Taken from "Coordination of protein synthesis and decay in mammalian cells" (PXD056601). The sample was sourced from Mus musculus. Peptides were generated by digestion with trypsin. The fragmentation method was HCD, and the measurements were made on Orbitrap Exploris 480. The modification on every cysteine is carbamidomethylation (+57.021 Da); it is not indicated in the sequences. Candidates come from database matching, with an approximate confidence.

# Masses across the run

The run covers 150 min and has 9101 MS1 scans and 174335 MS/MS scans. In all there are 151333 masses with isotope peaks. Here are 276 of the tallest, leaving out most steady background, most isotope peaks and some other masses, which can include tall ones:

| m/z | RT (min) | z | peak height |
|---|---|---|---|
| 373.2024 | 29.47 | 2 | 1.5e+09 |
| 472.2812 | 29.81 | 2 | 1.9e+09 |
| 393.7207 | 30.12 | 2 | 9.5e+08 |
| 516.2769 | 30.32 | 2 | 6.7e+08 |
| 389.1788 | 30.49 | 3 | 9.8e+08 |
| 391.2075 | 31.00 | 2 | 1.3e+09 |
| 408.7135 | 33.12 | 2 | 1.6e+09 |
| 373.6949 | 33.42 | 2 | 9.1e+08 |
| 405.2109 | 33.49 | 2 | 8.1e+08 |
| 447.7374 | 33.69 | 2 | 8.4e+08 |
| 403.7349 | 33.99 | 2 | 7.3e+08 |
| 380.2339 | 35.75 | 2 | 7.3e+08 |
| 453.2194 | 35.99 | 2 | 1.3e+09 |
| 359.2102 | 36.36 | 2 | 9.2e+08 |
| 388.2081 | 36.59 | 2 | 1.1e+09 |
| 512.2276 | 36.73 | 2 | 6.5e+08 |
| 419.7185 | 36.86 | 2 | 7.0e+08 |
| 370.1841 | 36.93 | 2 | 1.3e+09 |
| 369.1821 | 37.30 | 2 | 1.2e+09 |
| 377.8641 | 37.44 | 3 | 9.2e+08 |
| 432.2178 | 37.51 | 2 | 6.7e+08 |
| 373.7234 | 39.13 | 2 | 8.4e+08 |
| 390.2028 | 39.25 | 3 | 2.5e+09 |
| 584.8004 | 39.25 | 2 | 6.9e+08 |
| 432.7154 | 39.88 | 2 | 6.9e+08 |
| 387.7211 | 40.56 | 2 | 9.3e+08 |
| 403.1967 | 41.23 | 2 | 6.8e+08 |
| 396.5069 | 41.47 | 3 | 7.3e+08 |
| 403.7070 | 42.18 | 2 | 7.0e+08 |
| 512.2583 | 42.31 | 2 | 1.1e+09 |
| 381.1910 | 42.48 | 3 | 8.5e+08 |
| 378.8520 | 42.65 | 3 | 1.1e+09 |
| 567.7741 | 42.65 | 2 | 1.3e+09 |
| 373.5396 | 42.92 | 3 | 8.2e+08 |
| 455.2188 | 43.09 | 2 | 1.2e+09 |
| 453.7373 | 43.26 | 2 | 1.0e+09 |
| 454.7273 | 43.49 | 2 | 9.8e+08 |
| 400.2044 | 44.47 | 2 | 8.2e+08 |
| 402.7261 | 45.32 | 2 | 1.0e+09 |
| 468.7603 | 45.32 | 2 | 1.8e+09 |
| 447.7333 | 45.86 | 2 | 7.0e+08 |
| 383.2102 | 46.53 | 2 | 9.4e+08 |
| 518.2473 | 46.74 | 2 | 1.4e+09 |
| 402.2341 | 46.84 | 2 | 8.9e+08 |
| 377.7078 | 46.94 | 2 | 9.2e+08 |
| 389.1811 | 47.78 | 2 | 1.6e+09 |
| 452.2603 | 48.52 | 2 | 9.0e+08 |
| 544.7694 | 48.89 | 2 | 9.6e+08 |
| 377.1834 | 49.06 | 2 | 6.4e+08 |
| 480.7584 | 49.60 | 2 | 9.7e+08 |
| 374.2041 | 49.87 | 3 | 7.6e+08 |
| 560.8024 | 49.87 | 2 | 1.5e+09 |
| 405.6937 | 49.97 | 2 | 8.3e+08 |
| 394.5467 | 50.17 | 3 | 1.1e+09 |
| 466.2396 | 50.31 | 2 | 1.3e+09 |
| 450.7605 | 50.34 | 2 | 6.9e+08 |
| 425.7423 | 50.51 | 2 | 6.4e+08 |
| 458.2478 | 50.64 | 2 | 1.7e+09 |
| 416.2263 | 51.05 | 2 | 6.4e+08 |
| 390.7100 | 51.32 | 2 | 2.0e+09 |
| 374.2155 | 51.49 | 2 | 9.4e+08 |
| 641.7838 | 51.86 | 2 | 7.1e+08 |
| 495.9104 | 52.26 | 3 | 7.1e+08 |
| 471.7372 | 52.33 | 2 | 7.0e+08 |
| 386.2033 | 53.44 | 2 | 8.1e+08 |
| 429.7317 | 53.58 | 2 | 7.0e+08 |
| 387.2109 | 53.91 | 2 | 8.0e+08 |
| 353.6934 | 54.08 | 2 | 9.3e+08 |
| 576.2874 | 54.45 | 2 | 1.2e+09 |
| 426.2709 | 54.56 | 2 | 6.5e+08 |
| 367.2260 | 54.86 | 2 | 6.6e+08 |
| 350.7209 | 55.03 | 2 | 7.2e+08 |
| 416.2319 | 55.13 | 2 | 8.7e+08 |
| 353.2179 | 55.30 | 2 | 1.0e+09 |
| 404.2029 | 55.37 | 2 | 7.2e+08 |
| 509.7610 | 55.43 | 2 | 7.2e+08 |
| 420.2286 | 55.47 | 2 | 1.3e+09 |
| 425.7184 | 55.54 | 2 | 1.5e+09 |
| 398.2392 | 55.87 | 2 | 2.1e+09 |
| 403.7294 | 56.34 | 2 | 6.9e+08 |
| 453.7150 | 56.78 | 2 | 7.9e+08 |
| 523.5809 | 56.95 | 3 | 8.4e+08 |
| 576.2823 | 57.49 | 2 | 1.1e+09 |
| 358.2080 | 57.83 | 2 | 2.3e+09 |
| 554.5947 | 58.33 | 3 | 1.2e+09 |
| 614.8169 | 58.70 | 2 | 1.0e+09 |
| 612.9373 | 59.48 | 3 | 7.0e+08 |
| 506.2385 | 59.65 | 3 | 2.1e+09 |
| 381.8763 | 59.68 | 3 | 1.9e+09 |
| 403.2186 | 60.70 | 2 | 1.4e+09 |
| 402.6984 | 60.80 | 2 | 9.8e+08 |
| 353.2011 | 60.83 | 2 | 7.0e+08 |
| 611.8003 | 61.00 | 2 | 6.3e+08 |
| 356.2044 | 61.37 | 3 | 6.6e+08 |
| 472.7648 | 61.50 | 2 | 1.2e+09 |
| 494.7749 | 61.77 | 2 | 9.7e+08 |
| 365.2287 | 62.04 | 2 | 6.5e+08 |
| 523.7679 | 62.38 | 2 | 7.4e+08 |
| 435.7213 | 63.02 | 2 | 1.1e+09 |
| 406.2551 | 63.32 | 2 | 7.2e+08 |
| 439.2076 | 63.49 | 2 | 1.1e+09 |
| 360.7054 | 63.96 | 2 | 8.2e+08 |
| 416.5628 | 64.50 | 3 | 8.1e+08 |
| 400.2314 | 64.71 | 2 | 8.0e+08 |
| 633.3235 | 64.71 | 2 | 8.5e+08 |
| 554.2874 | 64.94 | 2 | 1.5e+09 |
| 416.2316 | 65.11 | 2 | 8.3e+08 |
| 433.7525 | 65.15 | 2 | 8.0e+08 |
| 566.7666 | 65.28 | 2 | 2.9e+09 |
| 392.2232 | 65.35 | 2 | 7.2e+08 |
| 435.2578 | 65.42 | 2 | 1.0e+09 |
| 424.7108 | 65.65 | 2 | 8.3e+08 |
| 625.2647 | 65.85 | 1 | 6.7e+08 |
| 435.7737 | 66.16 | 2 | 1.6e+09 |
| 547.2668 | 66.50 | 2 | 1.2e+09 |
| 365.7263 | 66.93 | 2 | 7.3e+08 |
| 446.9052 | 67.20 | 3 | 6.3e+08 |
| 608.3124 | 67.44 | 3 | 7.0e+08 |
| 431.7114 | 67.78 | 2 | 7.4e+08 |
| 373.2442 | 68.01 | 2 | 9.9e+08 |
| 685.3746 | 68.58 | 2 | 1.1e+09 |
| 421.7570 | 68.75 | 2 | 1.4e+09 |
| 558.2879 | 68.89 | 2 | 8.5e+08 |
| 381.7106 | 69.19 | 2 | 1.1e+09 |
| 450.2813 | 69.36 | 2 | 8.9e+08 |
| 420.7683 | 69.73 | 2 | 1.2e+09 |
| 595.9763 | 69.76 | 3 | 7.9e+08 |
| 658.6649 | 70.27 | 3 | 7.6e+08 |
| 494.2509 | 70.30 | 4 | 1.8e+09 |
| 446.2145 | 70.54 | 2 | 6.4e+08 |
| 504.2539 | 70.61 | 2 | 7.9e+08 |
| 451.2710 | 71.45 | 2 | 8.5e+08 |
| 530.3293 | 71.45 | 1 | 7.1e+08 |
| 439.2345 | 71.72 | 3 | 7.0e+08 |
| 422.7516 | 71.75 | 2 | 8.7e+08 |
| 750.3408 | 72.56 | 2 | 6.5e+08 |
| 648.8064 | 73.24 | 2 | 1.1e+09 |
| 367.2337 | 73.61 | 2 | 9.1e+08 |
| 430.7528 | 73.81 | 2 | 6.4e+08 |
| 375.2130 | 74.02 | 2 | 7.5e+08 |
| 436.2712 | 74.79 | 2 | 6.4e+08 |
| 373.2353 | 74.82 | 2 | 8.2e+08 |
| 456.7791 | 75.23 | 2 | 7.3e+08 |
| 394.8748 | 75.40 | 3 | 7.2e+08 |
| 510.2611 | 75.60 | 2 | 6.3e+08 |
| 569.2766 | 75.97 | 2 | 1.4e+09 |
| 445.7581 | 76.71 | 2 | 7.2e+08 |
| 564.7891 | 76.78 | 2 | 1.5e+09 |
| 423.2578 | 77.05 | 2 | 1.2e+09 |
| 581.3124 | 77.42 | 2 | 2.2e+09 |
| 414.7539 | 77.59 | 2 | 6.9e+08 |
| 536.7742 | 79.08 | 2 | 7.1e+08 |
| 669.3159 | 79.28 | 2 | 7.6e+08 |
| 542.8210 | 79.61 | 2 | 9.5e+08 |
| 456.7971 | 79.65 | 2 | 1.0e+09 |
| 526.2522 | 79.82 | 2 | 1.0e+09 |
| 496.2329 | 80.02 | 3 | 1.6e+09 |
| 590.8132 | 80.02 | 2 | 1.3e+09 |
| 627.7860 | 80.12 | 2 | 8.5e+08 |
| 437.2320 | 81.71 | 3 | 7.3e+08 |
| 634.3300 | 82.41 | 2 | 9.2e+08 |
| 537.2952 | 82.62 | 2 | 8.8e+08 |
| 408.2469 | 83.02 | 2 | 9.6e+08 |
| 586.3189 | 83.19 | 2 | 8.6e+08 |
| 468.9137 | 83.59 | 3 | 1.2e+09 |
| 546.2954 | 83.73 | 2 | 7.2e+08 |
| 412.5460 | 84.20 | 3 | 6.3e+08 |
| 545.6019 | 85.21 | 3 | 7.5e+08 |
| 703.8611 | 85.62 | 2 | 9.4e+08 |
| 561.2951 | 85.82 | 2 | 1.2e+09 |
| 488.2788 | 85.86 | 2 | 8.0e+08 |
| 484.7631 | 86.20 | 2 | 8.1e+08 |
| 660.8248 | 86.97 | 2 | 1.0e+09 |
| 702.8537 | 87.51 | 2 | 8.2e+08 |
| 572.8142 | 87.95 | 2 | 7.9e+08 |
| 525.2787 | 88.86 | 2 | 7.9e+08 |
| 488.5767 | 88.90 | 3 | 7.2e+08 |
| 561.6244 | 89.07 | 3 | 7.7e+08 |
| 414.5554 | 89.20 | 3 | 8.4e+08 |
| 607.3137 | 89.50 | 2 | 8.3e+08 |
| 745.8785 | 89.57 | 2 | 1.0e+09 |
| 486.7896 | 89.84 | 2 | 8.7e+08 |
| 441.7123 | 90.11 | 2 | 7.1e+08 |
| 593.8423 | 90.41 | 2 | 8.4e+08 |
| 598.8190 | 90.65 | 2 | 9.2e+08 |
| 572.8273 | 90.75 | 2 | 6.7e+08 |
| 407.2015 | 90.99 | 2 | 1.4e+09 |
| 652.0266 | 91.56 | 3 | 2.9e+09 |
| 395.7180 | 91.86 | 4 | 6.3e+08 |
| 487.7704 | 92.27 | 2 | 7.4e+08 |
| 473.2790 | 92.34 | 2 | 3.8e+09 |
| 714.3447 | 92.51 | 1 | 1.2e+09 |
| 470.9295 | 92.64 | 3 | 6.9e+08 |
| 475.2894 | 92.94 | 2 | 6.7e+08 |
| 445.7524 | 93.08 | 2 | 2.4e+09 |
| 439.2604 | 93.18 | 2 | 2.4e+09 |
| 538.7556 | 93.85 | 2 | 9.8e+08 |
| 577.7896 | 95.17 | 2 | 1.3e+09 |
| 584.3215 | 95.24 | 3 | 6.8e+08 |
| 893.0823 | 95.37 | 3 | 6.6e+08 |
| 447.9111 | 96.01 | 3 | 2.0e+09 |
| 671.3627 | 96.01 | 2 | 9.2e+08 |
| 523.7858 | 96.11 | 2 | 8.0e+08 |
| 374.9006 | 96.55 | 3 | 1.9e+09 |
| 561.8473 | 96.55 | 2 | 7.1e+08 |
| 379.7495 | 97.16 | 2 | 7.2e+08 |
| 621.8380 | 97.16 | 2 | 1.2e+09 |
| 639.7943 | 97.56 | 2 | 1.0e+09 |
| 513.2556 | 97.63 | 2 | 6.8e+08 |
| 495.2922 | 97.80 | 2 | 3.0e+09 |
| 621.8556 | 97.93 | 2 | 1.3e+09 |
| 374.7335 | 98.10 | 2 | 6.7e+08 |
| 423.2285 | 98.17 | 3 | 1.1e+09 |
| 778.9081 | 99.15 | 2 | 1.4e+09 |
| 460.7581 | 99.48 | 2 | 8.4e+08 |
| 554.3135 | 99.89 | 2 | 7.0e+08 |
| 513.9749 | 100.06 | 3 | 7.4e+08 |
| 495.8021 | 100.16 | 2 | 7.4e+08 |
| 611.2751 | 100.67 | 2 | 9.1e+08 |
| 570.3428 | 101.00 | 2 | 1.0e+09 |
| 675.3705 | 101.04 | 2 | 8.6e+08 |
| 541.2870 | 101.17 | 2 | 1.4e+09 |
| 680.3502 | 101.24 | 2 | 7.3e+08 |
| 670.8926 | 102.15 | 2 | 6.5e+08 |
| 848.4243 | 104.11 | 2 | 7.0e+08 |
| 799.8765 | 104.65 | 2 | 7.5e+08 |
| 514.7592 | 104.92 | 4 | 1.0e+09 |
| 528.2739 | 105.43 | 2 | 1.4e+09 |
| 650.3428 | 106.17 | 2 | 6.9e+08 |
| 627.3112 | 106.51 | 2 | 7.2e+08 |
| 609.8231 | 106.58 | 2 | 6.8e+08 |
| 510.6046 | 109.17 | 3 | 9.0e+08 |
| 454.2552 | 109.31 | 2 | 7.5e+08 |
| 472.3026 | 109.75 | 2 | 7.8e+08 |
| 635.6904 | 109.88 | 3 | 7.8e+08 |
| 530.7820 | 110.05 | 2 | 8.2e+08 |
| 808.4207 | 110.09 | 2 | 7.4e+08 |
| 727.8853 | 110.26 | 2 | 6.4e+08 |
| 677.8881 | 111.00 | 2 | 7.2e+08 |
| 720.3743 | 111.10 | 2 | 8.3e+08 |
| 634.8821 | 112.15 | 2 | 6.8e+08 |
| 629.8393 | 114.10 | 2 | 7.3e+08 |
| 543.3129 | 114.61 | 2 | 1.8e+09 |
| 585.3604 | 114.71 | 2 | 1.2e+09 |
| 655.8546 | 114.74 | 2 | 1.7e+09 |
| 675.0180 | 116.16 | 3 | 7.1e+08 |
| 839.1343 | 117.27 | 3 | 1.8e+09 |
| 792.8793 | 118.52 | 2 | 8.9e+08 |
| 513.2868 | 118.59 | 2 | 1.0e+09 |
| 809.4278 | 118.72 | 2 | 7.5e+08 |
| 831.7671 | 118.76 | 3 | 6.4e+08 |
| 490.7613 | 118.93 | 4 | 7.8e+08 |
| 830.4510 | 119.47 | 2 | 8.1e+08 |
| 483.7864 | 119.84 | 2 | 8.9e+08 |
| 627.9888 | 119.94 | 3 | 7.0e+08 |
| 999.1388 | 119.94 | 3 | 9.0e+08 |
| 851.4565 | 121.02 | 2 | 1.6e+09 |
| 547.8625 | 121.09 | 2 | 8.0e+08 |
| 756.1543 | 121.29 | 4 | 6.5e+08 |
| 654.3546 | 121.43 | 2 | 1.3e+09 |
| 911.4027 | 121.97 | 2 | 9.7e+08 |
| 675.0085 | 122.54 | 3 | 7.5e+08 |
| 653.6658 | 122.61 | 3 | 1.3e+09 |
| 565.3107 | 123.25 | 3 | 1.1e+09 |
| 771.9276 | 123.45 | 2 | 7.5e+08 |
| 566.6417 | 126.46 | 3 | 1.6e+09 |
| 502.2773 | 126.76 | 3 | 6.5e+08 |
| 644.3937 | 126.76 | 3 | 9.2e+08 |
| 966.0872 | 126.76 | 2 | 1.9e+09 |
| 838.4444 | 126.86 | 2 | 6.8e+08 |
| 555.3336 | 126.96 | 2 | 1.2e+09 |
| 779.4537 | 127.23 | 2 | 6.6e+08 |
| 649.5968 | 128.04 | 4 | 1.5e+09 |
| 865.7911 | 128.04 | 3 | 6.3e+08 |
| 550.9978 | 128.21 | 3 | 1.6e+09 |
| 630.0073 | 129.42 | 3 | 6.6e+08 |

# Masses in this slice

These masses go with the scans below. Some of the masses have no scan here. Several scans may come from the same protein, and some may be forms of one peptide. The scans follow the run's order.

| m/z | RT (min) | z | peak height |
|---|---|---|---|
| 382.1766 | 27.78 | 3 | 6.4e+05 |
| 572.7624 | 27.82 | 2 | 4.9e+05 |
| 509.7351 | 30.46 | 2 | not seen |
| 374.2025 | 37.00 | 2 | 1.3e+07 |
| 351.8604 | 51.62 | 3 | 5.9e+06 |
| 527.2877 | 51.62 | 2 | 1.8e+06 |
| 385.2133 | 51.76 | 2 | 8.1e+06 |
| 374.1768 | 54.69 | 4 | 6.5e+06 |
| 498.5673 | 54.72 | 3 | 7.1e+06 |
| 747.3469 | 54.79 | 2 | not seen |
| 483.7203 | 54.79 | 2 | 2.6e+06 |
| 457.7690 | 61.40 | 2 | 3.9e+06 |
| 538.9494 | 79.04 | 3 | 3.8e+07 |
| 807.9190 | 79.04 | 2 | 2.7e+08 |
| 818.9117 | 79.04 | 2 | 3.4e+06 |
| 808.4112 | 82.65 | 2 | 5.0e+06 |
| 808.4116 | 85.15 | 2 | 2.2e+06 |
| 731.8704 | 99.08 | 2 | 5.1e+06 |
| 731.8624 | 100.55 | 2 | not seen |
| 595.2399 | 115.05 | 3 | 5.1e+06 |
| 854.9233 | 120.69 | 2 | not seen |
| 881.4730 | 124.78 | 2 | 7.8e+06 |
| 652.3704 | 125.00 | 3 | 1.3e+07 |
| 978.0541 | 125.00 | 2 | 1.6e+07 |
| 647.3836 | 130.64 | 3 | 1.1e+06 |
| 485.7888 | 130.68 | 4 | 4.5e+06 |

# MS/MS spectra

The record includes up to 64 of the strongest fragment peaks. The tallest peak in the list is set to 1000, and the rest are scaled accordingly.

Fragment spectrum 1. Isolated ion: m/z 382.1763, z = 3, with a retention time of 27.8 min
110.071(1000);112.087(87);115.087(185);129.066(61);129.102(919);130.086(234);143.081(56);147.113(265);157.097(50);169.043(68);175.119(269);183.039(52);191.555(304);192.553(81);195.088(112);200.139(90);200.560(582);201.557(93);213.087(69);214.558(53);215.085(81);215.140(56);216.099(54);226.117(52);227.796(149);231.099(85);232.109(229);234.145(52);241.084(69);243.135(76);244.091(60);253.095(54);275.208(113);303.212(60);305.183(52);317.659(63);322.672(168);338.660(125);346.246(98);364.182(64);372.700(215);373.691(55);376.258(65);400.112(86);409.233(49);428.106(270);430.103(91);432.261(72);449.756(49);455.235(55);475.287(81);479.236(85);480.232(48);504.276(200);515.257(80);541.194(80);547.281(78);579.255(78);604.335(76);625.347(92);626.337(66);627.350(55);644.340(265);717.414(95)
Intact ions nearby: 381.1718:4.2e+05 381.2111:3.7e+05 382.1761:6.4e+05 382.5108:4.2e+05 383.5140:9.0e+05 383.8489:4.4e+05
Top hit: AANEDPDEKR - 90%
Peaks accounted for:
m/z 112.09: immonium R-NH3
m/z 115.09: a2
m/z 143.08: b2
m/z 175.12: y1
m/z 303.21: y2
m/z 322.67: y5 2+
m/z 432.26: y3
m/z 547.28: y4
m/z 626.34: y5-H2O
m/z 644.34: y5

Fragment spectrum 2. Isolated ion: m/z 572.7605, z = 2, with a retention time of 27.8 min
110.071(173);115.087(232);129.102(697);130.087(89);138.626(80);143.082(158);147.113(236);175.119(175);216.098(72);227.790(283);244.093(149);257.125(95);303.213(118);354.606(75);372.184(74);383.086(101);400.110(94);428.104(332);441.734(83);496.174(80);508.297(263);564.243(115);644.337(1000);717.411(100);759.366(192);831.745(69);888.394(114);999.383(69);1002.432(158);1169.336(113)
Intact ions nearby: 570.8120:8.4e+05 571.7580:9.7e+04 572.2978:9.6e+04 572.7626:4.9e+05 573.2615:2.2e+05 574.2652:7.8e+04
Same neutral mass as scan 1, in a different charge state and at about the same time. The peaks in common include scan 1's b2, y1, y2 and y5.
Top hit: AANEDPDEKR - 90%
Peaks accounted for:
m/z 115.09: a2
m/z 143.08: b2
m/z 175.12: y1
m/z 216.10: NE-CO internal
m/z 244.09: NE internal
m/z 257.13: b3
m/z 303.21: y2
m/z 564.24: p-NH3 2+
m/z 644.34: y5
m/z 759.37: y6
m/z 888.39: y7
m/z 1002.43: y8

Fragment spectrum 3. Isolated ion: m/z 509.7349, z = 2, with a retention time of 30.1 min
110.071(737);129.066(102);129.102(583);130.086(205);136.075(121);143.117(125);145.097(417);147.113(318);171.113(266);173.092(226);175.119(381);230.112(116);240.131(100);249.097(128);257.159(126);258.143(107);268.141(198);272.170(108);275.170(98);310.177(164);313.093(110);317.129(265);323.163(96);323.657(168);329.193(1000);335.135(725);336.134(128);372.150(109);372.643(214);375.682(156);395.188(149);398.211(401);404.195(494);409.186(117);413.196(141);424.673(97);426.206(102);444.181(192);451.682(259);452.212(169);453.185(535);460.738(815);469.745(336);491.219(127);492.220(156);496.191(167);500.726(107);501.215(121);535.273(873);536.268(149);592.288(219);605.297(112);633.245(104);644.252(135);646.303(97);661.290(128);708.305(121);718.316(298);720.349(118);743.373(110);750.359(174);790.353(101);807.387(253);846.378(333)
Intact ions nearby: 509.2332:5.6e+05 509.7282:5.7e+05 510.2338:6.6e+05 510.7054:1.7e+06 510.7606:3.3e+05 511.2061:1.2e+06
Top hit: TAGAGPQCEK - 99%
Peaks accounted for:
m/z 129.10: y1-H2O
m/z 130.09: y1-NH3
m/z 145.10: a2
m/z 147.11: y1
m/z 173.09: b2
m/z 230.11: b3
m/z 258.14: y2-H2O
m/z 395.19: y7 2+
m/z 500.73: p-H2O 2+
m/z 501.22: p-NH3 2+
m/z 661.29: y5
m/z 718.32: y6
m/z 846.38: y8

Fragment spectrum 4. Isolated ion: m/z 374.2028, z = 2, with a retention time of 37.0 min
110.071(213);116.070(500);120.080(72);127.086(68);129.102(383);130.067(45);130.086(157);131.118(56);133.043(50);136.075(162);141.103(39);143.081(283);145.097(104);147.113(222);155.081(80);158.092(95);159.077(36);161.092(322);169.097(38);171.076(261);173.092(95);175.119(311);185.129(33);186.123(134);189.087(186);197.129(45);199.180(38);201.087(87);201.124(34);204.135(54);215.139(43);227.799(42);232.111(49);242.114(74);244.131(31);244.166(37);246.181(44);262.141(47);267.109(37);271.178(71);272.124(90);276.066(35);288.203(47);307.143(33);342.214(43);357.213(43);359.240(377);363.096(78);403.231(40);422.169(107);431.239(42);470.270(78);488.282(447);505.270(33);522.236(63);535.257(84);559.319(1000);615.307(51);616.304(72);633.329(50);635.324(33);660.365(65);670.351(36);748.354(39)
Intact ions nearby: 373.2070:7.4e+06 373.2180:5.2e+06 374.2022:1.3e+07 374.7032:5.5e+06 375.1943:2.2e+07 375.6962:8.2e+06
Top hit: STAEALR - 99%
Peaks accounted for:
m/z 145.10: TA-CO internal
m/z 155.08: TA-H2O internal
m/z 158.09: y1-NH3
m/z 161.09: a2
m/z 171.08: b2-H2O
m/z 173.09: TA internal
m/z 175.12: y1
m/z 185.13: AL internal
m/z 189.09: b2
m/z 201.09: AE internal
m/z 242.11: b3-H2O
m/z 271.18: y2-NH3
m/z 272.12: AEA internal
m/z 288.20: y2
m/z 342.21: y3-NH3
m/z 359.24: y3
m/z 470.27: y4-H2O
m/z 488.28: y4
m/z 559.32: y5
m/z 660.37: y6

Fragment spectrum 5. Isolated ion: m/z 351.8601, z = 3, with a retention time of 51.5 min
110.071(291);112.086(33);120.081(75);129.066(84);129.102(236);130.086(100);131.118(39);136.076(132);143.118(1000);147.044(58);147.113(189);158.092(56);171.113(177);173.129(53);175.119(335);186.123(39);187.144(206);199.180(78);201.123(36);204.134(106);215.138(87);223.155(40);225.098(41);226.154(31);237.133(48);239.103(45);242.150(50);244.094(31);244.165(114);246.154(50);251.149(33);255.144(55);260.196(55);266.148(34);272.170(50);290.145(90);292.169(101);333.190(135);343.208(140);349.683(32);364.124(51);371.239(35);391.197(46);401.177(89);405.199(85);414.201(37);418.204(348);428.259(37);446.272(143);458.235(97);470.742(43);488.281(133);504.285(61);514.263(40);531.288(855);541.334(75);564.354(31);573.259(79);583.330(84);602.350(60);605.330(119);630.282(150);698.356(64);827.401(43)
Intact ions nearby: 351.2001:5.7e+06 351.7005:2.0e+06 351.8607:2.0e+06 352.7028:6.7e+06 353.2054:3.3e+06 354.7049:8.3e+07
Top hit: IIEDHLASR - 98%
Peaks accounted for:
m/z 110.07: immonium H
m/z 112.09: immonium R-NH3
m/z 158.09: y1-NH3
m/z 175.12: y1
m/z 199.18: a2
m/z 292.17: y5 2+
m/z 333.19: y3
m/z 349.68: y6 2+
m/z 405.20: y7-H2O 2+
m/z 414.20: y7 2+
m/z 428.26: y4-H2O
m/z 446.27: y4
m/z 470.74: y8 2+
m/z 583.33: y5
m/z 698.36: y6
m/z 827.40: y7

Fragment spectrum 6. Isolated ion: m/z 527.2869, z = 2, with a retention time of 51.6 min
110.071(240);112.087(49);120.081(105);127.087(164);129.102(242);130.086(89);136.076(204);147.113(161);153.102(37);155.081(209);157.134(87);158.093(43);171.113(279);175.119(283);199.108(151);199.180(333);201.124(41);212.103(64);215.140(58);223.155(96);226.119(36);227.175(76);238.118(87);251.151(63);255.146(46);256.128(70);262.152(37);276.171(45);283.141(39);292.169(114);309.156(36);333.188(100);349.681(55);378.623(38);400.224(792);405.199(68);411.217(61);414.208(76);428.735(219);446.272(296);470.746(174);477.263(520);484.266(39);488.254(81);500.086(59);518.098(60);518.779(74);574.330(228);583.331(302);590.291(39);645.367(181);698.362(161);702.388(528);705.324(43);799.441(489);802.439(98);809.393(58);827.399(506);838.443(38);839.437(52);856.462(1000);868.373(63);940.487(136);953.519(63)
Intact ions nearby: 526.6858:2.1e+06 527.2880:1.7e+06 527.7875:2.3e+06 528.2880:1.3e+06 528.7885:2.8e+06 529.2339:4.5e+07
The same neutral mass as scan 5, in a different charge state and at about the same time. The peaks in common include that scan's y4, y5, y5 2+, y6, y6 2+, y7, y7 2+ and y8 2+.
Top hit: IIEDHLASR - 99%
Peaks accounted for:
m/z 110.07: immonium H
m/z 112.09: immonium R-NH3
m/z 158.09: y1-NH3
m/z 175.12: y1
m/z 199.18: a2
m/z 227.18: b2
m/z 262.15: y2
m/z 292.17: y5 2+
m/z 333.19: y3
m/z 349.68: y6 2+
m/z 405.20: y7-H2O 2+
m/z 414.21: y7 2+
m/z 446.27: y4
m/z 470.75: y8 2+
m/z 518.78: p-NH3 2+
m/z 583.33: y5
m/z 590.29: b5-H2O
m/z 698.36: y6
m/z 809.39: y7-H2O
m/z 827.40: y7
m/z 940.49: y8

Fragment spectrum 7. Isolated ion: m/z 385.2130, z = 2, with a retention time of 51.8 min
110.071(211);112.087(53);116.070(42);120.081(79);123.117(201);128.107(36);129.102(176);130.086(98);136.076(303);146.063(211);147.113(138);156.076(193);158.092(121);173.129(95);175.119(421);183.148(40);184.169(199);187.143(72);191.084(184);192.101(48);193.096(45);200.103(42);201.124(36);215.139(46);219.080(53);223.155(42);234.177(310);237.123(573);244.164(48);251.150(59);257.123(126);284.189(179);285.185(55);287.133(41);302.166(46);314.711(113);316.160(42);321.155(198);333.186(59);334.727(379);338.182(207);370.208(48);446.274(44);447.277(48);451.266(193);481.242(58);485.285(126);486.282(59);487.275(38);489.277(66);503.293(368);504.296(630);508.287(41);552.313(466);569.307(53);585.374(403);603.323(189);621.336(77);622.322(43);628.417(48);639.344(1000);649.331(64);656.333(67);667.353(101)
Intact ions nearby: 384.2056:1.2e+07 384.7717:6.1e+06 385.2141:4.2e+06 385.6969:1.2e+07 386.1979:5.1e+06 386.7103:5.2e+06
Top hit: LSHLGDK - 90%
Peaks accounted for:
m/z 110.07: immonium H
m/z 129.10: y1-H2O
m/z 130.09: y1-NH3
m/z 147.11: y1
m/z 173.13: a2
m/z 201.12: b2
m/z 338.18: b3
m/z 451.27: b4
m/z 508.29: b5
m/z 569.31: y5
m/z 656.33: y6

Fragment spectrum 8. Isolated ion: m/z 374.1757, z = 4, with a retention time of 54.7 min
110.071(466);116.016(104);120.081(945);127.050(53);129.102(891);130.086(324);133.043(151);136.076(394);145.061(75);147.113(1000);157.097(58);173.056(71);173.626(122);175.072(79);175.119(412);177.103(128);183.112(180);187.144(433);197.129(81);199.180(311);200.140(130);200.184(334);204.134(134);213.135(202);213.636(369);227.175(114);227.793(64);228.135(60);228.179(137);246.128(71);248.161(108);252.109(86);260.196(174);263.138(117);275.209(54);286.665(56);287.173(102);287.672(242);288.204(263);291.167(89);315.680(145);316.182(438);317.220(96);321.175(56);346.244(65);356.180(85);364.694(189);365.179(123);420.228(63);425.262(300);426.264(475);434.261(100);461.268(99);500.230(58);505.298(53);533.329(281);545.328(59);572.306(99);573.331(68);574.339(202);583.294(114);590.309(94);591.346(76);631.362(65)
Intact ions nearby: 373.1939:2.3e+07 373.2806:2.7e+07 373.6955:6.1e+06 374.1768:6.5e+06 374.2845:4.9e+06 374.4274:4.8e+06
Top hit: MNHFTCLEDAKK - 90%
Peaks accounted for:
m/z 110.07: immonium H
m/z 120.08: immonium F
m/z 129.10: y1-H2O
m/z 130.09: y1-NH3
m/z 133.04: immonium C(cam)
m/z 147.11: y1
m/z 173.63: y3 2+
m/z 275.21: y2
m/z 346.24: y3
m/z 461.27: y4
m/z 572.31: y5-H2O
m/z 590.31: y5

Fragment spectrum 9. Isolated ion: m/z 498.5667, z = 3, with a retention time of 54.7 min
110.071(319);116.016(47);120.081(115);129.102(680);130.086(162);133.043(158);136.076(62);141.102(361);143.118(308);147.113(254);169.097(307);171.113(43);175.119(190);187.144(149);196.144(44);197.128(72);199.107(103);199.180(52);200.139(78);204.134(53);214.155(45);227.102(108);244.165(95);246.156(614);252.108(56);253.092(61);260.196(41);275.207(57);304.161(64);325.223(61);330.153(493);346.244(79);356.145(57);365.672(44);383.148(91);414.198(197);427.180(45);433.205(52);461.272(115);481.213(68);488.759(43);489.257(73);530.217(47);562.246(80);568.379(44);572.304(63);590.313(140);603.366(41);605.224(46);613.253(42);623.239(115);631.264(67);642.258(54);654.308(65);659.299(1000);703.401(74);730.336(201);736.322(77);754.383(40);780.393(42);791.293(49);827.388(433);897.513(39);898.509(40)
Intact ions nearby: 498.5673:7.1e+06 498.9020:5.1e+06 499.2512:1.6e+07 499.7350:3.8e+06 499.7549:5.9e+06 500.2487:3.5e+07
The same neutral mass as scan 8, at another charge and at about the same time. Recurring here: scan 8's y1, y2, y3, y4 and y5.
Top hit: MNHFTCLEDAKK - 99%
Peaks accounted for:
m/z 110.07: immonium H
m/z 120.08: immonium F
m/z 129.10: y1-H2O
m/z 130.09: y1-NH3
m/z 133.04: immonium C(cam)
m/z 147.11: y1
m/z 275.21: y2
m/z 346.24: y3
m/z 383.15: b3
m/z 461.27: y4
m/z 530.22: b4
m/z 572.30: y5-H2O
m/z 590.31: y5
m/z 613.25: b5-H2O
m/z 631.26: b5
m/z 703.40: y6
m/z 791.29: b6
Probable co-eluting peptide: GIPAPEEER (2+), giving b2 171.11, y1 175.12, y2 304.16, y3 433.21, y4 562.25, y5 659.30, y6 730.34, y7 827.39

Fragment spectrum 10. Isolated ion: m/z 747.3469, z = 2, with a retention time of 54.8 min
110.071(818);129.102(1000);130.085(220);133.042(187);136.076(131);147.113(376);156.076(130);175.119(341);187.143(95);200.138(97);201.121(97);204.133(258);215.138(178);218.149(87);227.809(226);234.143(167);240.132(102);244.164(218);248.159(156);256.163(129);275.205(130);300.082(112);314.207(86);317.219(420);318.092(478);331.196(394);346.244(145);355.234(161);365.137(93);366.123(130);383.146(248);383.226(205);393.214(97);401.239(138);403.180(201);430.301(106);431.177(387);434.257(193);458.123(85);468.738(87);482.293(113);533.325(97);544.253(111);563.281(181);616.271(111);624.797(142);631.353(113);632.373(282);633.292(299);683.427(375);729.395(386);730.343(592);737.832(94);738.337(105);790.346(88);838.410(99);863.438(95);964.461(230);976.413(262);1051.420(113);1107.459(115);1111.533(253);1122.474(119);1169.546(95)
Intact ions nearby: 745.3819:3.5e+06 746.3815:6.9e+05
The same neutral mass as scan 9, in a different charge state and at about the same time. Shared peaks include scan 9's b3, y1, y2 and y3.
Top hit: MNHFTCLEDAKK - 99%
Peaks accounted for:
m/z 110.07: immonium H
m/z 129.10: y1-H2O
m/z 130.09: y1-NH3
m/z 133.04: immonium C(cam)
m/z 147.11: y1
m/z 275.21: y2
m/z 346.24: y3
m/z 365.14: b3-H2O
m/z 366.12: b3-NH3
m/z 383.15: b3
m/z 624.80: y10 2+
m/z 738.34: p-H2O 2+
m/z 863.44: y7
m/z 964.46: y8
m/z 1111.53: y9

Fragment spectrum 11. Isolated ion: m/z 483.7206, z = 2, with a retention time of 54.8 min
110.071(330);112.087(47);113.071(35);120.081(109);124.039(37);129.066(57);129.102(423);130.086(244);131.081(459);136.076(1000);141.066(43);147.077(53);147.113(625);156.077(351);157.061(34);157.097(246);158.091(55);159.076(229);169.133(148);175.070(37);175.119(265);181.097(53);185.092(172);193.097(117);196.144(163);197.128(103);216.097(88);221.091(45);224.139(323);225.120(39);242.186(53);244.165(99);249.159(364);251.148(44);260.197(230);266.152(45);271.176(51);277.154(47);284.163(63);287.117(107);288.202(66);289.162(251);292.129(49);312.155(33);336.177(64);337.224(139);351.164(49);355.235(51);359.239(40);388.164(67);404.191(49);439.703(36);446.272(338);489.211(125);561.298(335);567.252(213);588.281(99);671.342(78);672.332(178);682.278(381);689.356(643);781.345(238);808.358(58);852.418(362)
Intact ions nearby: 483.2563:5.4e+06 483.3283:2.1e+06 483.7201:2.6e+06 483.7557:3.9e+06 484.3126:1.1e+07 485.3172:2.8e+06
Top hit: SAGYVTTMH - 95%
Peaks accounted for:
m/z 110.07: immonium H
m/z 131.08: a2
m/z 136.08: immonium Y
m/z 141.07: b2-H2O
m/z 156.08: y1
m/z 159.08: b2
m/z 216.10: b3
m/z 287.12: y2
m/z 292.13: AGY internal
m/z 388.16: y3
m/z 489.21: y4
m/z 588.28: y5
m/z 808.36: y7

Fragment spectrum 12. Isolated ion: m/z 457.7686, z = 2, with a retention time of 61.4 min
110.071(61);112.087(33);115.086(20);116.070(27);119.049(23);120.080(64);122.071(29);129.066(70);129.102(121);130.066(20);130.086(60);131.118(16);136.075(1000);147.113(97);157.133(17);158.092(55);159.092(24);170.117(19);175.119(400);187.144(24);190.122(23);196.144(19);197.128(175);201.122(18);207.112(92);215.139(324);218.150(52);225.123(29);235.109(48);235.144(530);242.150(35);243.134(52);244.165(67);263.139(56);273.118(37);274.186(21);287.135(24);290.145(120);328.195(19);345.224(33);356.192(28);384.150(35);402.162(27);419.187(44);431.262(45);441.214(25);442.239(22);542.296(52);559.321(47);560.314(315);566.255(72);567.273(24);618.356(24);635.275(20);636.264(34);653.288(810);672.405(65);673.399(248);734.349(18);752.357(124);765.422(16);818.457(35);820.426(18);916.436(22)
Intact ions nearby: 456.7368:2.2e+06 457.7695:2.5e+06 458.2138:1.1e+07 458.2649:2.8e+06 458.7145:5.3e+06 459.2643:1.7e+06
Top hit: EILQNVAK - 90%
Peaks accounted for:
m/z 129.10: y1-H2O
m/z 130.09: y1-NH3
m/z 147.11: y1
m/z 201.12: y2-NH3
m/z 215.14: a2
m/z 218.15: y2
m/z 225.12: b2-H2O
m/z 243.13: b2
m/z 328.20: y6-NH3 2+
m/z 431.26: y4
m/z 542.30: y5-NH3
m/z 559.32: y5
m/z 672.41: y6

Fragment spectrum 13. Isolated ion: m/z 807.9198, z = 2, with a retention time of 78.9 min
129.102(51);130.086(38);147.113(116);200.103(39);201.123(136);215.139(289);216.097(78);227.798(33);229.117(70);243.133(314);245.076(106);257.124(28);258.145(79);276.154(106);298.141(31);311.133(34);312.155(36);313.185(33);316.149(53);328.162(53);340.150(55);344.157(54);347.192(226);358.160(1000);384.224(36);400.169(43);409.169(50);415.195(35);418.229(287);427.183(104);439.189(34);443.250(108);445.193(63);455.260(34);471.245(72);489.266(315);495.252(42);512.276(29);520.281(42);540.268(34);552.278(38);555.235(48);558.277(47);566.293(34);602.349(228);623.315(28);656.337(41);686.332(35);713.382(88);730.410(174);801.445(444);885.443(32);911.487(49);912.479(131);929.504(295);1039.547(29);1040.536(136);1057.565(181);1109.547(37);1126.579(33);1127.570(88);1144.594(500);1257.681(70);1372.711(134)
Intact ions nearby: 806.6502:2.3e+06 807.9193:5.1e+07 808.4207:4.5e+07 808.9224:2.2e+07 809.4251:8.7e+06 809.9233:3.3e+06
Top hit: IEDLSQQAQLAAAEK - 99%
Peaks accounted for:
m/z 129.10: y1-H2O
m/z 130.09: y1-NH3
m/z 147.11: y1
m/z 200.10: QA internal
m/z 201.12: LS internal
m/z 215.14: a2
m/z 216.10: SQ internal
m/z 229.12: DL internal
m/z 243.13: b2
m/z 245.08: ED internal
m/z 257.12: QQ internal
m/z 258.15: y2-H2O
m/z 276.15: y2
m/z 298.14: DLS-H2O internal
m/z 313.19: AQL internal
m/z 316.15: DLS internal
m/z 328.16: QQA internal
m/z 340.15: b3-H2O
m/z 344.16: SQQ internal
m/z 347.19: y3
m/z 358.16: b3
m/z 384.22: AQLA internal
m/z 415.20: SQQA internal
m/z 418.23: y4
m/z 443.25: a4
m/z 445.19: EDLS internal
m/z 471.25: b4
m/z 489.27: y5
m/z 520.28: y10-H2O 2+
m/z 540.27: b5-H2O
m/z 558.28: b5
m/z 602.35: y6
m/z 686.33: b6
m/z 713.38: y7-NH3
m/z 730.41: y7
m/z 801.45: y8
m/z 911.49: y9-H2O
m/z 912.48: y9-NH3
m/z 929.50: y9
m/z 1039.55: y10-H2O
m/z 1040.54: y10-NH3
m/z 1057.57: y10
m/z 1109.55: b10-NH3
m/z 1126.58: b10
m/z 1127.57: y11-NH3
m/z 1144.59: y11
m/z 1257.68: y12
m/z 1372.71: y13

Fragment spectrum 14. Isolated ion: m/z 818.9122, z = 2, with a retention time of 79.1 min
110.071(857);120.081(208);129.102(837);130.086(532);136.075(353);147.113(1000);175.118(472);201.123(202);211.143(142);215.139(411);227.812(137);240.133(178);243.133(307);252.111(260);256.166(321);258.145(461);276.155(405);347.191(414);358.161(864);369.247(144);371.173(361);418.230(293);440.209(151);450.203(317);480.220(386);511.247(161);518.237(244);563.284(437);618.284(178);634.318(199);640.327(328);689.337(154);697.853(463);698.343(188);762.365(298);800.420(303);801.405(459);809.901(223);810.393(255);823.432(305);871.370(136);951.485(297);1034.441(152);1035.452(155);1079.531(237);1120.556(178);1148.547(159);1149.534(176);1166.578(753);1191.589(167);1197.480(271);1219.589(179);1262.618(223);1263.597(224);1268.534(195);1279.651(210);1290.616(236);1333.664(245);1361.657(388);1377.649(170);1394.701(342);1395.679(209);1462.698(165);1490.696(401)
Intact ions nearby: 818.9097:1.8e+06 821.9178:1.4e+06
Top hit: no peptide assigned

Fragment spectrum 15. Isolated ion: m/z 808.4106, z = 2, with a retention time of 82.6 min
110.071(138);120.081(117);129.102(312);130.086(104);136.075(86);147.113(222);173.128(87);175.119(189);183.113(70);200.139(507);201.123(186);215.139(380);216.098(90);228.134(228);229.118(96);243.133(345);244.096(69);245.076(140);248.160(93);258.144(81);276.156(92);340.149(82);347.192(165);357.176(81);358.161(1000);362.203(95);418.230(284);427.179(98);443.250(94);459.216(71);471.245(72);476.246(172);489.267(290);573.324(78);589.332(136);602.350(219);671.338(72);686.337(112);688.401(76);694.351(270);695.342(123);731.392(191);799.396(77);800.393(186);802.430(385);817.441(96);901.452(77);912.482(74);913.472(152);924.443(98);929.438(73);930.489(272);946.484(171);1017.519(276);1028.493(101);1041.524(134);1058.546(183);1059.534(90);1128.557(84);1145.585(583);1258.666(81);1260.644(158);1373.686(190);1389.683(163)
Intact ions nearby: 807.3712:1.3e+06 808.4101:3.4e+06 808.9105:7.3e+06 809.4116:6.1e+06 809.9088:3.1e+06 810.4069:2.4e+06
Compared with scan 13, this peptide measures about 0.98 Da heavier. Shared peaks include that scan's b4, b6, y1, y2, y3, y4, y5 and y6. Moved by the same mass: that scan's y7 to 731.39, y8 to 802.43, y9 to 930.49, y10 to 1058.55, y11 to 1145.59.
Top hit: IEDLSQQAQ[+0.9840]LAAAEK - 99%
Peaks accounted for:
m/z 129.10: y1-H2O
m/z 130.09: y1-NH3
m/z 147.11: y1
m/z 173.13: LS-CO internal
m/z 183.11: LS-H2O internal
m/z 201.12: LS internal
m/z 215.14: a2
m/z 216.10: SQ internal
m/z 229.12: DL internal
m/z 243.13: b2
m/z 245.08: ED internal
m/z 258.14: y2-H2O
m/z 276.16: y2
m/z 340.15: b3-H2O
m/z 347.19: y3
m/z 358.16: b3
m/z 418.23: y4
m/z 443.25: a4
m/z 471.25: b4
m/z 489.27: y5
m/z 602.35: y6
m/z 686.34: b6
m/z 731.39: y7
m/z 802.43: y8
m/z 912.48: y9-H2O
m/z 930.49: y9
m/z 1041.52: y10-NH3
m/z 1058.55: y10
m/z 1128.56: y11-NH3
m/z 1145.59: y11
m/z 1258.67: y12
m/z 1373.69: y13

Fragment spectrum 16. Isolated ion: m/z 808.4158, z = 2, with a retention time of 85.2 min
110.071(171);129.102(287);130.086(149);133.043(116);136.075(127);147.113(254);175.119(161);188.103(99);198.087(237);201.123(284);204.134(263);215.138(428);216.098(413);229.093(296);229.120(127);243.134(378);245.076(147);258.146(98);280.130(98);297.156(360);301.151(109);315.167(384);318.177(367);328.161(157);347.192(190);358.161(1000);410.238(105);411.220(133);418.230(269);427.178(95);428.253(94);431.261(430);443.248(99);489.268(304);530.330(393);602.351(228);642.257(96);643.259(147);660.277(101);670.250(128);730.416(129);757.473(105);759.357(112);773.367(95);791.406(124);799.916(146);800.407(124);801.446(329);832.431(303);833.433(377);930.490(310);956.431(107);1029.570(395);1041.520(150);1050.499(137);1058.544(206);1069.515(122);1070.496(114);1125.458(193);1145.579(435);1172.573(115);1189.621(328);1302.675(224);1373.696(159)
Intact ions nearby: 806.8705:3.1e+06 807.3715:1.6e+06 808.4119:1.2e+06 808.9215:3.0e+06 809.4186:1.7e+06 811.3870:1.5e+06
The same precursor as scan 15, but 3 min later. A modification may sit on another residue here, which would move the fragments between the two sites. The peaks in common include that scan's y3, y4, y5, y6, y9, y10, y11 and y13.
Top hit: IEDLSQQ[+0.9840]AQLAAAEK - 98%
Peaks accounted for:
m/z 129.10: y1-H2O
m/z 130.09: y1-NH3
m/z 147.11: y1
m/z 215.14: a2
m/z 243.13: b2
m/z 258.15: y2-H2O
m/z 347.19: y3
m/z 358.16: b3
m/z 418.23: y4
m/z 489.27: y5
m/z 602.35: y6
m/z 730.42: y7
m/z 801.45: y8
m/z 930.49: y9
m/z 1041.52: y10-NH3
m/z 1058.54: y10
m/z 1145.58: y11
m/z 1373.70: y13

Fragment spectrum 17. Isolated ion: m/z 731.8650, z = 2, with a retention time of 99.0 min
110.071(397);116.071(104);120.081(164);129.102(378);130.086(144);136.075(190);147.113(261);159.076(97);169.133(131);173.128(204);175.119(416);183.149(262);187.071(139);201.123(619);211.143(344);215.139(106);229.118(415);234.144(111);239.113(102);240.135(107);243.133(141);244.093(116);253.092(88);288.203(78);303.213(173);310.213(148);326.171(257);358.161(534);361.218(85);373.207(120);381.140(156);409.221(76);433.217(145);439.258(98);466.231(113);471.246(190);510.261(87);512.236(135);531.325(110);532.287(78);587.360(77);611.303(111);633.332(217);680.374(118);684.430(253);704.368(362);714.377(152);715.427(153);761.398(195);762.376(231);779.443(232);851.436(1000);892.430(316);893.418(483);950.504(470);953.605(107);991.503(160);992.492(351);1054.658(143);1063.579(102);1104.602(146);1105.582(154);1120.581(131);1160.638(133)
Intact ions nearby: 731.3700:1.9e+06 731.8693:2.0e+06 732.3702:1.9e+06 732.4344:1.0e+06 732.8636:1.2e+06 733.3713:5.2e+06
Top hit: DIELVMSQAN[+0.9840]VSR - 65%; DIELVMSQ[+0.9840]ANVSR - 30%
The site of the modification is ambiguous.
Peaks accounted for, assuming the first:
m/z 175.12: y1
m/z 201.12: a2
m/z 229.12: b2
m/z 358.16: b3
m/z 361.22: y3
m/z 471.25: b4
m/z 762.38: y7
m/z 893.42: y8
m/z 992.49: y9
m/z 1105.58: y10

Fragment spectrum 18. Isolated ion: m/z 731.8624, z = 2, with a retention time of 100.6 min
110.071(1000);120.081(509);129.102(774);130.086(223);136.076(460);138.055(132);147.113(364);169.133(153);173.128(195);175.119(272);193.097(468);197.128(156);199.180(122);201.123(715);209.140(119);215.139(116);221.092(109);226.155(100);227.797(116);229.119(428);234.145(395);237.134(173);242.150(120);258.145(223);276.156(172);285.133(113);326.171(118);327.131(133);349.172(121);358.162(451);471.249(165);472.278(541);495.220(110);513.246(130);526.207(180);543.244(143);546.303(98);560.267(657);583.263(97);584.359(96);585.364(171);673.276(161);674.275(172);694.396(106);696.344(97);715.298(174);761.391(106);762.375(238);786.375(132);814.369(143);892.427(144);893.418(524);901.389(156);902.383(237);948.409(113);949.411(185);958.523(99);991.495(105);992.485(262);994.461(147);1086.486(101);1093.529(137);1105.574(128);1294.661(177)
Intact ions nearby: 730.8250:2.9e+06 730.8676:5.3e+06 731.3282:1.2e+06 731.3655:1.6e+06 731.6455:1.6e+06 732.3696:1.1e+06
Top hit: DIELVMSQ[+0.9840]ANVSR - 90%; DIELVMSQAN[+0.9840]VSR - 5%
The site of the modification is ambiguous.
Peaks accounted for, assuming the first:
m/z 175.12: y1
m/z 201.12: a2
m/z 229.12: b2
m/z 358.16: b3
m/z 471.25: b4
m/z 546.30: y5
m/z 762.38: y7
m/z 893.42: y8
m/z 992.49: y9
m/z 1105.57: y10

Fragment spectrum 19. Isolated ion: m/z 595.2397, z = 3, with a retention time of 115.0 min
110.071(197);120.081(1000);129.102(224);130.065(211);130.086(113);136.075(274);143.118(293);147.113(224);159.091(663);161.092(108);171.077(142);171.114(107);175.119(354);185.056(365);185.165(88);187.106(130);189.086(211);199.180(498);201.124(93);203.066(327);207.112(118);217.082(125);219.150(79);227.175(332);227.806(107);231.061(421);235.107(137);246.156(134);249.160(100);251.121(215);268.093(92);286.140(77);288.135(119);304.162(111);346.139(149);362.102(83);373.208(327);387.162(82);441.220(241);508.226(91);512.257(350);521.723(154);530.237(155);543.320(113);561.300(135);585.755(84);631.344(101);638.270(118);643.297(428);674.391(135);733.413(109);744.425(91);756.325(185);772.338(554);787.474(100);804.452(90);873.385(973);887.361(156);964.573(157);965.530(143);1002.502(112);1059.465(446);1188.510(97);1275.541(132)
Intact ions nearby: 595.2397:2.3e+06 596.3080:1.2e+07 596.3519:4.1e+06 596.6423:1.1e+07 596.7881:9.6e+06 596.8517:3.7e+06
Top hit: DDMFSEWTEMAHER - 99%
Peaks accounted for:
m/z 110.07: immonium H
m/z 120.08: immonium F
m/z 159.09: immonium W
m/z 175.12: y1
m/z 189.09: SE-CO internal
m/z 203.07: a2
m/z 207.11: FS-CO internal
m/z 217.08: SE internal
m/z 231.06: b2
m/z 235.11: FS internal
m/z 288.14: WT internal
m/z 304.16: y2
m/z 362.10: b3
m/z 441.22: y3
m/z 512.26: y4
m/z 521.72: y8-NH3 2+
m/z 530.24: y8 2+
m/z 585.76: y9-H2O 2+
m/z 638.27: y10 2+
m/z 643.30: y5
m/z 772.34: y6
m/z 873.39: y7
m/z 1059.47: y8
m/z 1188.51: y9
m/z 1275.54: y10

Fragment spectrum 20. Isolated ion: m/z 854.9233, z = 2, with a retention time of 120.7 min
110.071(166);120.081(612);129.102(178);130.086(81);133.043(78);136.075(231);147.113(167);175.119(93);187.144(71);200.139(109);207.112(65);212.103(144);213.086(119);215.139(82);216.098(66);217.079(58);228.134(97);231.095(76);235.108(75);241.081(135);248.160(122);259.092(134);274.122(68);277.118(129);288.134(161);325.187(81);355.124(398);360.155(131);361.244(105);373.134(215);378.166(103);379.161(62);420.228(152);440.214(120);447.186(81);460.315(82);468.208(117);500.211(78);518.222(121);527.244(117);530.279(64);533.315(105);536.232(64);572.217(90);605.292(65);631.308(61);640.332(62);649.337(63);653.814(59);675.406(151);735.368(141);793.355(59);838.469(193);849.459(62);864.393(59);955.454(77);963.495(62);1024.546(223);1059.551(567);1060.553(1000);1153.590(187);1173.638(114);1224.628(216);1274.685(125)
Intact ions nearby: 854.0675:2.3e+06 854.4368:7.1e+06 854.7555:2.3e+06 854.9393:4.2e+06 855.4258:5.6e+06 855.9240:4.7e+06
Top hit: ASFETLPN[+0.9840]ISDLCLK - 90%
Peaks accounted for:
m/z 120.08: immonium F
m/z 129.10: y1-H2O
m/z 130.09: y1-NH3
m/z 133.04: immonium C(cam)
m/z 147.11: y1
m/z 288.13: b3-H2O
m/z 360.16: FET-H2O internal
m/z 378.17: FET internal
m/z 420.23: y3
m/z 518.22: b5-H2O
m/z 533.32: y4
m/z 536.23: b5
m/z 631.31: b6-H2O
m/z 735.37: y6
m/z 963.50: y8
m/z 1060.55: y9
m/z 1173.64: y10
m/z 1274.69: y11

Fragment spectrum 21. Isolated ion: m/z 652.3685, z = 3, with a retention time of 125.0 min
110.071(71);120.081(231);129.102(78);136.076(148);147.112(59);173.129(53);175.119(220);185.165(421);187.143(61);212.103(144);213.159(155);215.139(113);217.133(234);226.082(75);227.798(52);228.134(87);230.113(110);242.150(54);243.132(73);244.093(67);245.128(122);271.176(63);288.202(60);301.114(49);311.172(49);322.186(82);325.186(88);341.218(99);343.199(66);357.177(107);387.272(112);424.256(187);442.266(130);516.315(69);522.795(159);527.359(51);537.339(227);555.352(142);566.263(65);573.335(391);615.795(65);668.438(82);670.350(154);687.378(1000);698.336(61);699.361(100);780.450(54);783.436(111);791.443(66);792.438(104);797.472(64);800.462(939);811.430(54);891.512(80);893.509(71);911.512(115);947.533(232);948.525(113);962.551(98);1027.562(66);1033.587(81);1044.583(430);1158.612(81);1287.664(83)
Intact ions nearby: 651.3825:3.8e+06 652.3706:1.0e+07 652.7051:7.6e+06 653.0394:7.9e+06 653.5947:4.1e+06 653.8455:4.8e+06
Top hit: LVQTIIENPFLNGEVIR - 99%
Peaks accounted for:
m/z 120.08: immonium F
m/z 175.12: y1
m/z 185.17: a2
m/z 187.14: TI-CO internal
m/z 212.10: NP internal
m/z 213.16: b2
m/z 215.14: TI internal
m/z 217.13: PF-CO internal
m/z 226.08: EN-H2O internal
m/z 228.13: VQ internal
m/z 230.11: QT internal
m/z 243.13: IE internal
m/z 244.09: EN internal
m/z 245.13: PF internal
m/z 271.18: y2-NH3
m/z 288.20: y2
m/z 301.11: NGE internal
m/z 325.19: QTI-H2O internal
m/z 341.22: b3
m/z 343.20: QTI internal
m/z 357.18: IEN internal
m/z 387.27: y3
m/z 424.26: b4-H2O
m/z 442.27: b4
m/z 516.32: y4
m/z 522.80: y9 2+
m/z 537.34: b5-H2O
m/z 555.35: b5
m/z 573.34: y5
m/z 668.44: b6
m/z 670.35: y6-NH3
m/z 687.38: y6
m/z 780.45: b7-NH3
m/z 783.44: y7-NH3
m/z 797.47: b7
m/z 800.46: y7
m/z 893.51: b8-H2O
m/z 911.51: b8
m/z 947.53: y8
m/z 1027.56: y9-NH3
m/z 1044.58: y9
m/z 1158.61: y10
m/z 1287.66: y11

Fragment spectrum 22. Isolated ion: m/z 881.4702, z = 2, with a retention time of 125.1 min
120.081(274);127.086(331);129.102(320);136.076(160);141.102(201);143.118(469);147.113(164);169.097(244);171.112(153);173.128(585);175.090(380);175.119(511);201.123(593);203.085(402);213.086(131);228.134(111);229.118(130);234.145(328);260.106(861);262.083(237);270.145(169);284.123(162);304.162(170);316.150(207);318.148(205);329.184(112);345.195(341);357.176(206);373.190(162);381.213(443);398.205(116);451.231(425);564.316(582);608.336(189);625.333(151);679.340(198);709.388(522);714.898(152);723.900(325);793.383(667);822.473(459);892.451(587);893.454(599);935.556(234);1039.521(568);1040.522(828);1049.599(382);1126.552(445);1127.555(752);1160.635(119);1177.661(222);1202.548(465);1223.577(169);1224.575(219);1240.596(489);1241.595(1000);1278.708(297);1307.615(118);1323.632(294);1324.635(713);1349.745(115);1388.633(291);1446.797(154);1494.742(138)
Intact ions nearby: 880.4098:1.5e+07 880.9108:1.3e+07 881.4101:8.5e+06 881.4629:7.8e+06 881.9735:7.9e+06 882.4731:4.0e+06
Top hit: SLDPATQNLITNIFSK - 99%
Peaks accounted for:
m/z 120.08: immonium F
m/z 129.10: y1-H2O
m/z 147.11: y1
m/z 173.13: a2
m/z 201.12: b2
m/z 234.15: y2
m/z 270.15: PAT internal
m/z 284.12: DPA internal
m/z 316.15: b3
m/z 329.18: ITN internal
m/z 381.21: y3
m/z 398.21: PATQ internal
m/z 608.34: y5
m/z 625.33: PATQNL internal
m/z 709.39: y6
m/z 714.90: y13-H2O 2+
m/z 723.90: y13 2+
m/z 822.47: y7
m/z 935.56: y8
m/z 1049.60: y9
m/z 1160.64: y10-NH3
m/z 1177.66: y10
m/z 1278.71: y11
m/z 1349.75: y12
m/z 1446.80: y13

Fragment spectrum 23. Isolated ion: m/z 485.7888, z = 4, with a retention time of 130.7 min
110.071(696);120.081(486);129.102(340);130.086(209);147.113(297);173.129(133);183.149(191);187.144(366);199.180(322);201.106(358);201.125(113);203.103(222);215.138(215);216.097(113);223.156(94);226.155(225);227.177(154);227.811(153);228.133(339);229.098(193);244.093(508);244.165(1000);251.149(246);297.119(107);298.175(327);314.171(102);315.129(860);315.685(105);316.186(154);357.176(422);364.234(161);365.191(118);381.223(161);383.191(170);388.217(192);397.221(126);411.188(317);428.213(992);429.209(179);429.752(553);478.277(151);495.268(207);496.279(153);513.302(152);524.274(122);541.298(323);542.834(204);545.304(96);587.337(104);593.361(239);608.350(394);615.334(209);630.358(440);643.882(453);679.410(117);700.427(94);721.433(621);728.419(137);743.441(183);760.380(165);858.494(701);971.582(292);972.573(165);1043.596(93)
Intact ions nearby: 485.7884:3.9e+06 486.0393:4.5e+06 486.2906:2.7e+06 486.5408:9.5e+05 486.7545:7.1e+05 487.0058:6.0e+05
Top hit: INEALITTILHLLNHPK - 99%
Peaks accounted for:
m/z 110.07: immonium H
m/z 129.10: y1-H2O
m/z 130.09: y1-NH3
m/z 147.11: y1
m/z 187.14: IT-CO internal
m/z 199.18: LI-CO internal
m/z 203.10: TT internal
m/z 215.14: IT internal
m/z 216.10: NE-CO internal
m/z 223.16: LH-CO internal
m/z 226.16: y2-H2O
m/z 227.18: LI internal
m/z 228.13: b2
m/z 244.09: NE internal
m/z 244.17: y2
m/z 251.15: LH internal
m/z 297.12: NEA-H2O internal
m/z 298.18: ITT-H2O internal
m/z 314.17: EAL internal
m/z 315.13: NEA internal
m/z 316.19: ITT internal
m/z 357.18: b3
m/z 364.23: ILH internal
m/z 365.19: LNH internal
m/z 381.22: y3
m/z 411.19: b4-NH3
m/z 428.21: b4
m/z 429.75: y7 2+
m/z 478.28: HLLN internal
m/z 495.27: y4
m/z 513.30: a5
m/z 524.27: b5-NH3
m/z 541.30: b5
m/z 542.83: y9 2+
m/z 593.36: y10 2+
m/z 608.35: y5
m/z 643.88: y11 2+
m/z 700.43: y12 2+
m/z 721.43: y6
m/z 858.49: y7
m/z 971.58: y8

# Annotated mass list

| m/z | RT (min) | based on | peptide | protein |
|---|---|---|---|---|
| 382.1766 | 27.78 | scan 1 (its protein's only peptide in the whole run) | AANEDPDEKR | Atf2 (rests on one peptide) |
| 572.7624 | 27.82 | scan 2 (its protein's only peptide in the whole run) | AANEDPDEKR | Atf2 (rests on one peptide) |
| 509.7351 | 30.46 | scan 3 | TAGAGPQCEK | Hpf1 |
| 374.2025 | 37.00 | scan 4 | STAEALR | Parp3 |
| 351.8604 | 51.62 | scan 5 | IIEDHLASR | Hpf1 |
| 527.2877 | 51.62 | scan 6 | IIEDHLASR | Hpf1 |
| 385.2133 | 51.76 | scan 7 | LSHLGDK | Rictor (or a close relative) |
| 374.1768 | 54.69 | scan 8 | MNHFTCLEDAKK | Parp3 |
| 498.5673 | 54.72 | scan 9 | MNHFTCLEDAKK | Parp3 |
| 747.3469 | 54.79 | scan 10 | MNHFTCLEDAKK | Parp3 |
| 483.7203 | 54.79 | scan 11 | SAGYVTTMH | Parp3 |
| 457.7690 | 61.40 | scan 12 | EILQNVAK | Rictor |
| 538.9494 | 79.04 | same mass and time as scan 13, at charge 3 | IEDLSQQAQLAAAEK | Naca |
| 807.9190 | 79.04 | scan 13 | IEDLSQQAQLAAAEK | Naca |
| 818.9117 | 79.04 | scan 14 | unknown | - |
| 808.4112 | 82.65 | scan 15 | IEDLSQQAQ[+0.9840]LAAAEK | Naca |
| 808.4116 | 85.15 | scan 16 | IEDLSQQ[+0.9840]AQLAAAEK | Naca |
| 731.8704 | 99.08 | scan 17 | DIELVMSQAN[+0.9840]VSR (site uncertain) | Naca |
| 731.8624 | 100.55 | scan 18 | DIELVMSQ[+0.9840]ANVSR (site uncertain) | Naca |
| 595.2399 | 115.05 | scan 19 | DDMFSEWTEMAHER | Wls |
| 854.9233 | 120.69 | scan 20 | ASFETLPN[+0.9840]ISDLCLK | Mtfr1l |
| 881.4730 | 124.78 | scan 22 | SLDPATQNLITNIFSK | Parp3 |
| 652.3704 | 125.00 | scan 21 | LVQTIIENPFLNGEVIR | Hsd17b10 |
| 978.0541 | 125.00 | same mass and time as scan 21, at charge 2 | LVQTIIENPFLNGEVIR | Hsd17b10 |
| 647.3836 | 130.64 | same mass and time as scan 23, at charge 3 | INEALITTILHLLNHPK | Rictor |
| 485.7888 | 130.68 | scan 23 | INEALITTILHLLNHPK | Rictor |

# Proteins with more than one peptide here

- Scans 3, 5 and 6: 2 peptides of Histone PARylation factor 1 (Hpf1, Q8CFE2). These scans cover residues 10-19 and 328-336 of its 346 residues.
- Scans 4, 8, 9, 10, 11 and 22: 4 peptides of Protein mono-ADP-ribosyltransferase PARP3 (Parp3, Q3ULW8). These scans cover residues 29-35, 109-120, 183-198 and 422-430 of its 533 residues.
- Scans 7, 12 and 23: 3 peptides of Rapamycin-insensitive companion of mTOR (Rictor, Q6QI06). These scans cover residues 40-47, 223-239 and 794-800 of its 1708 residues. 1 of the peptides could also come from a close relative.
- Scans 13, 15, 16, 17 and 18: 2 peptides of Nascent polypeptide-associated complex subunit alpha (Naca, Q60817). These scans cover residues 128-142 and 180-192 of its 215 residues.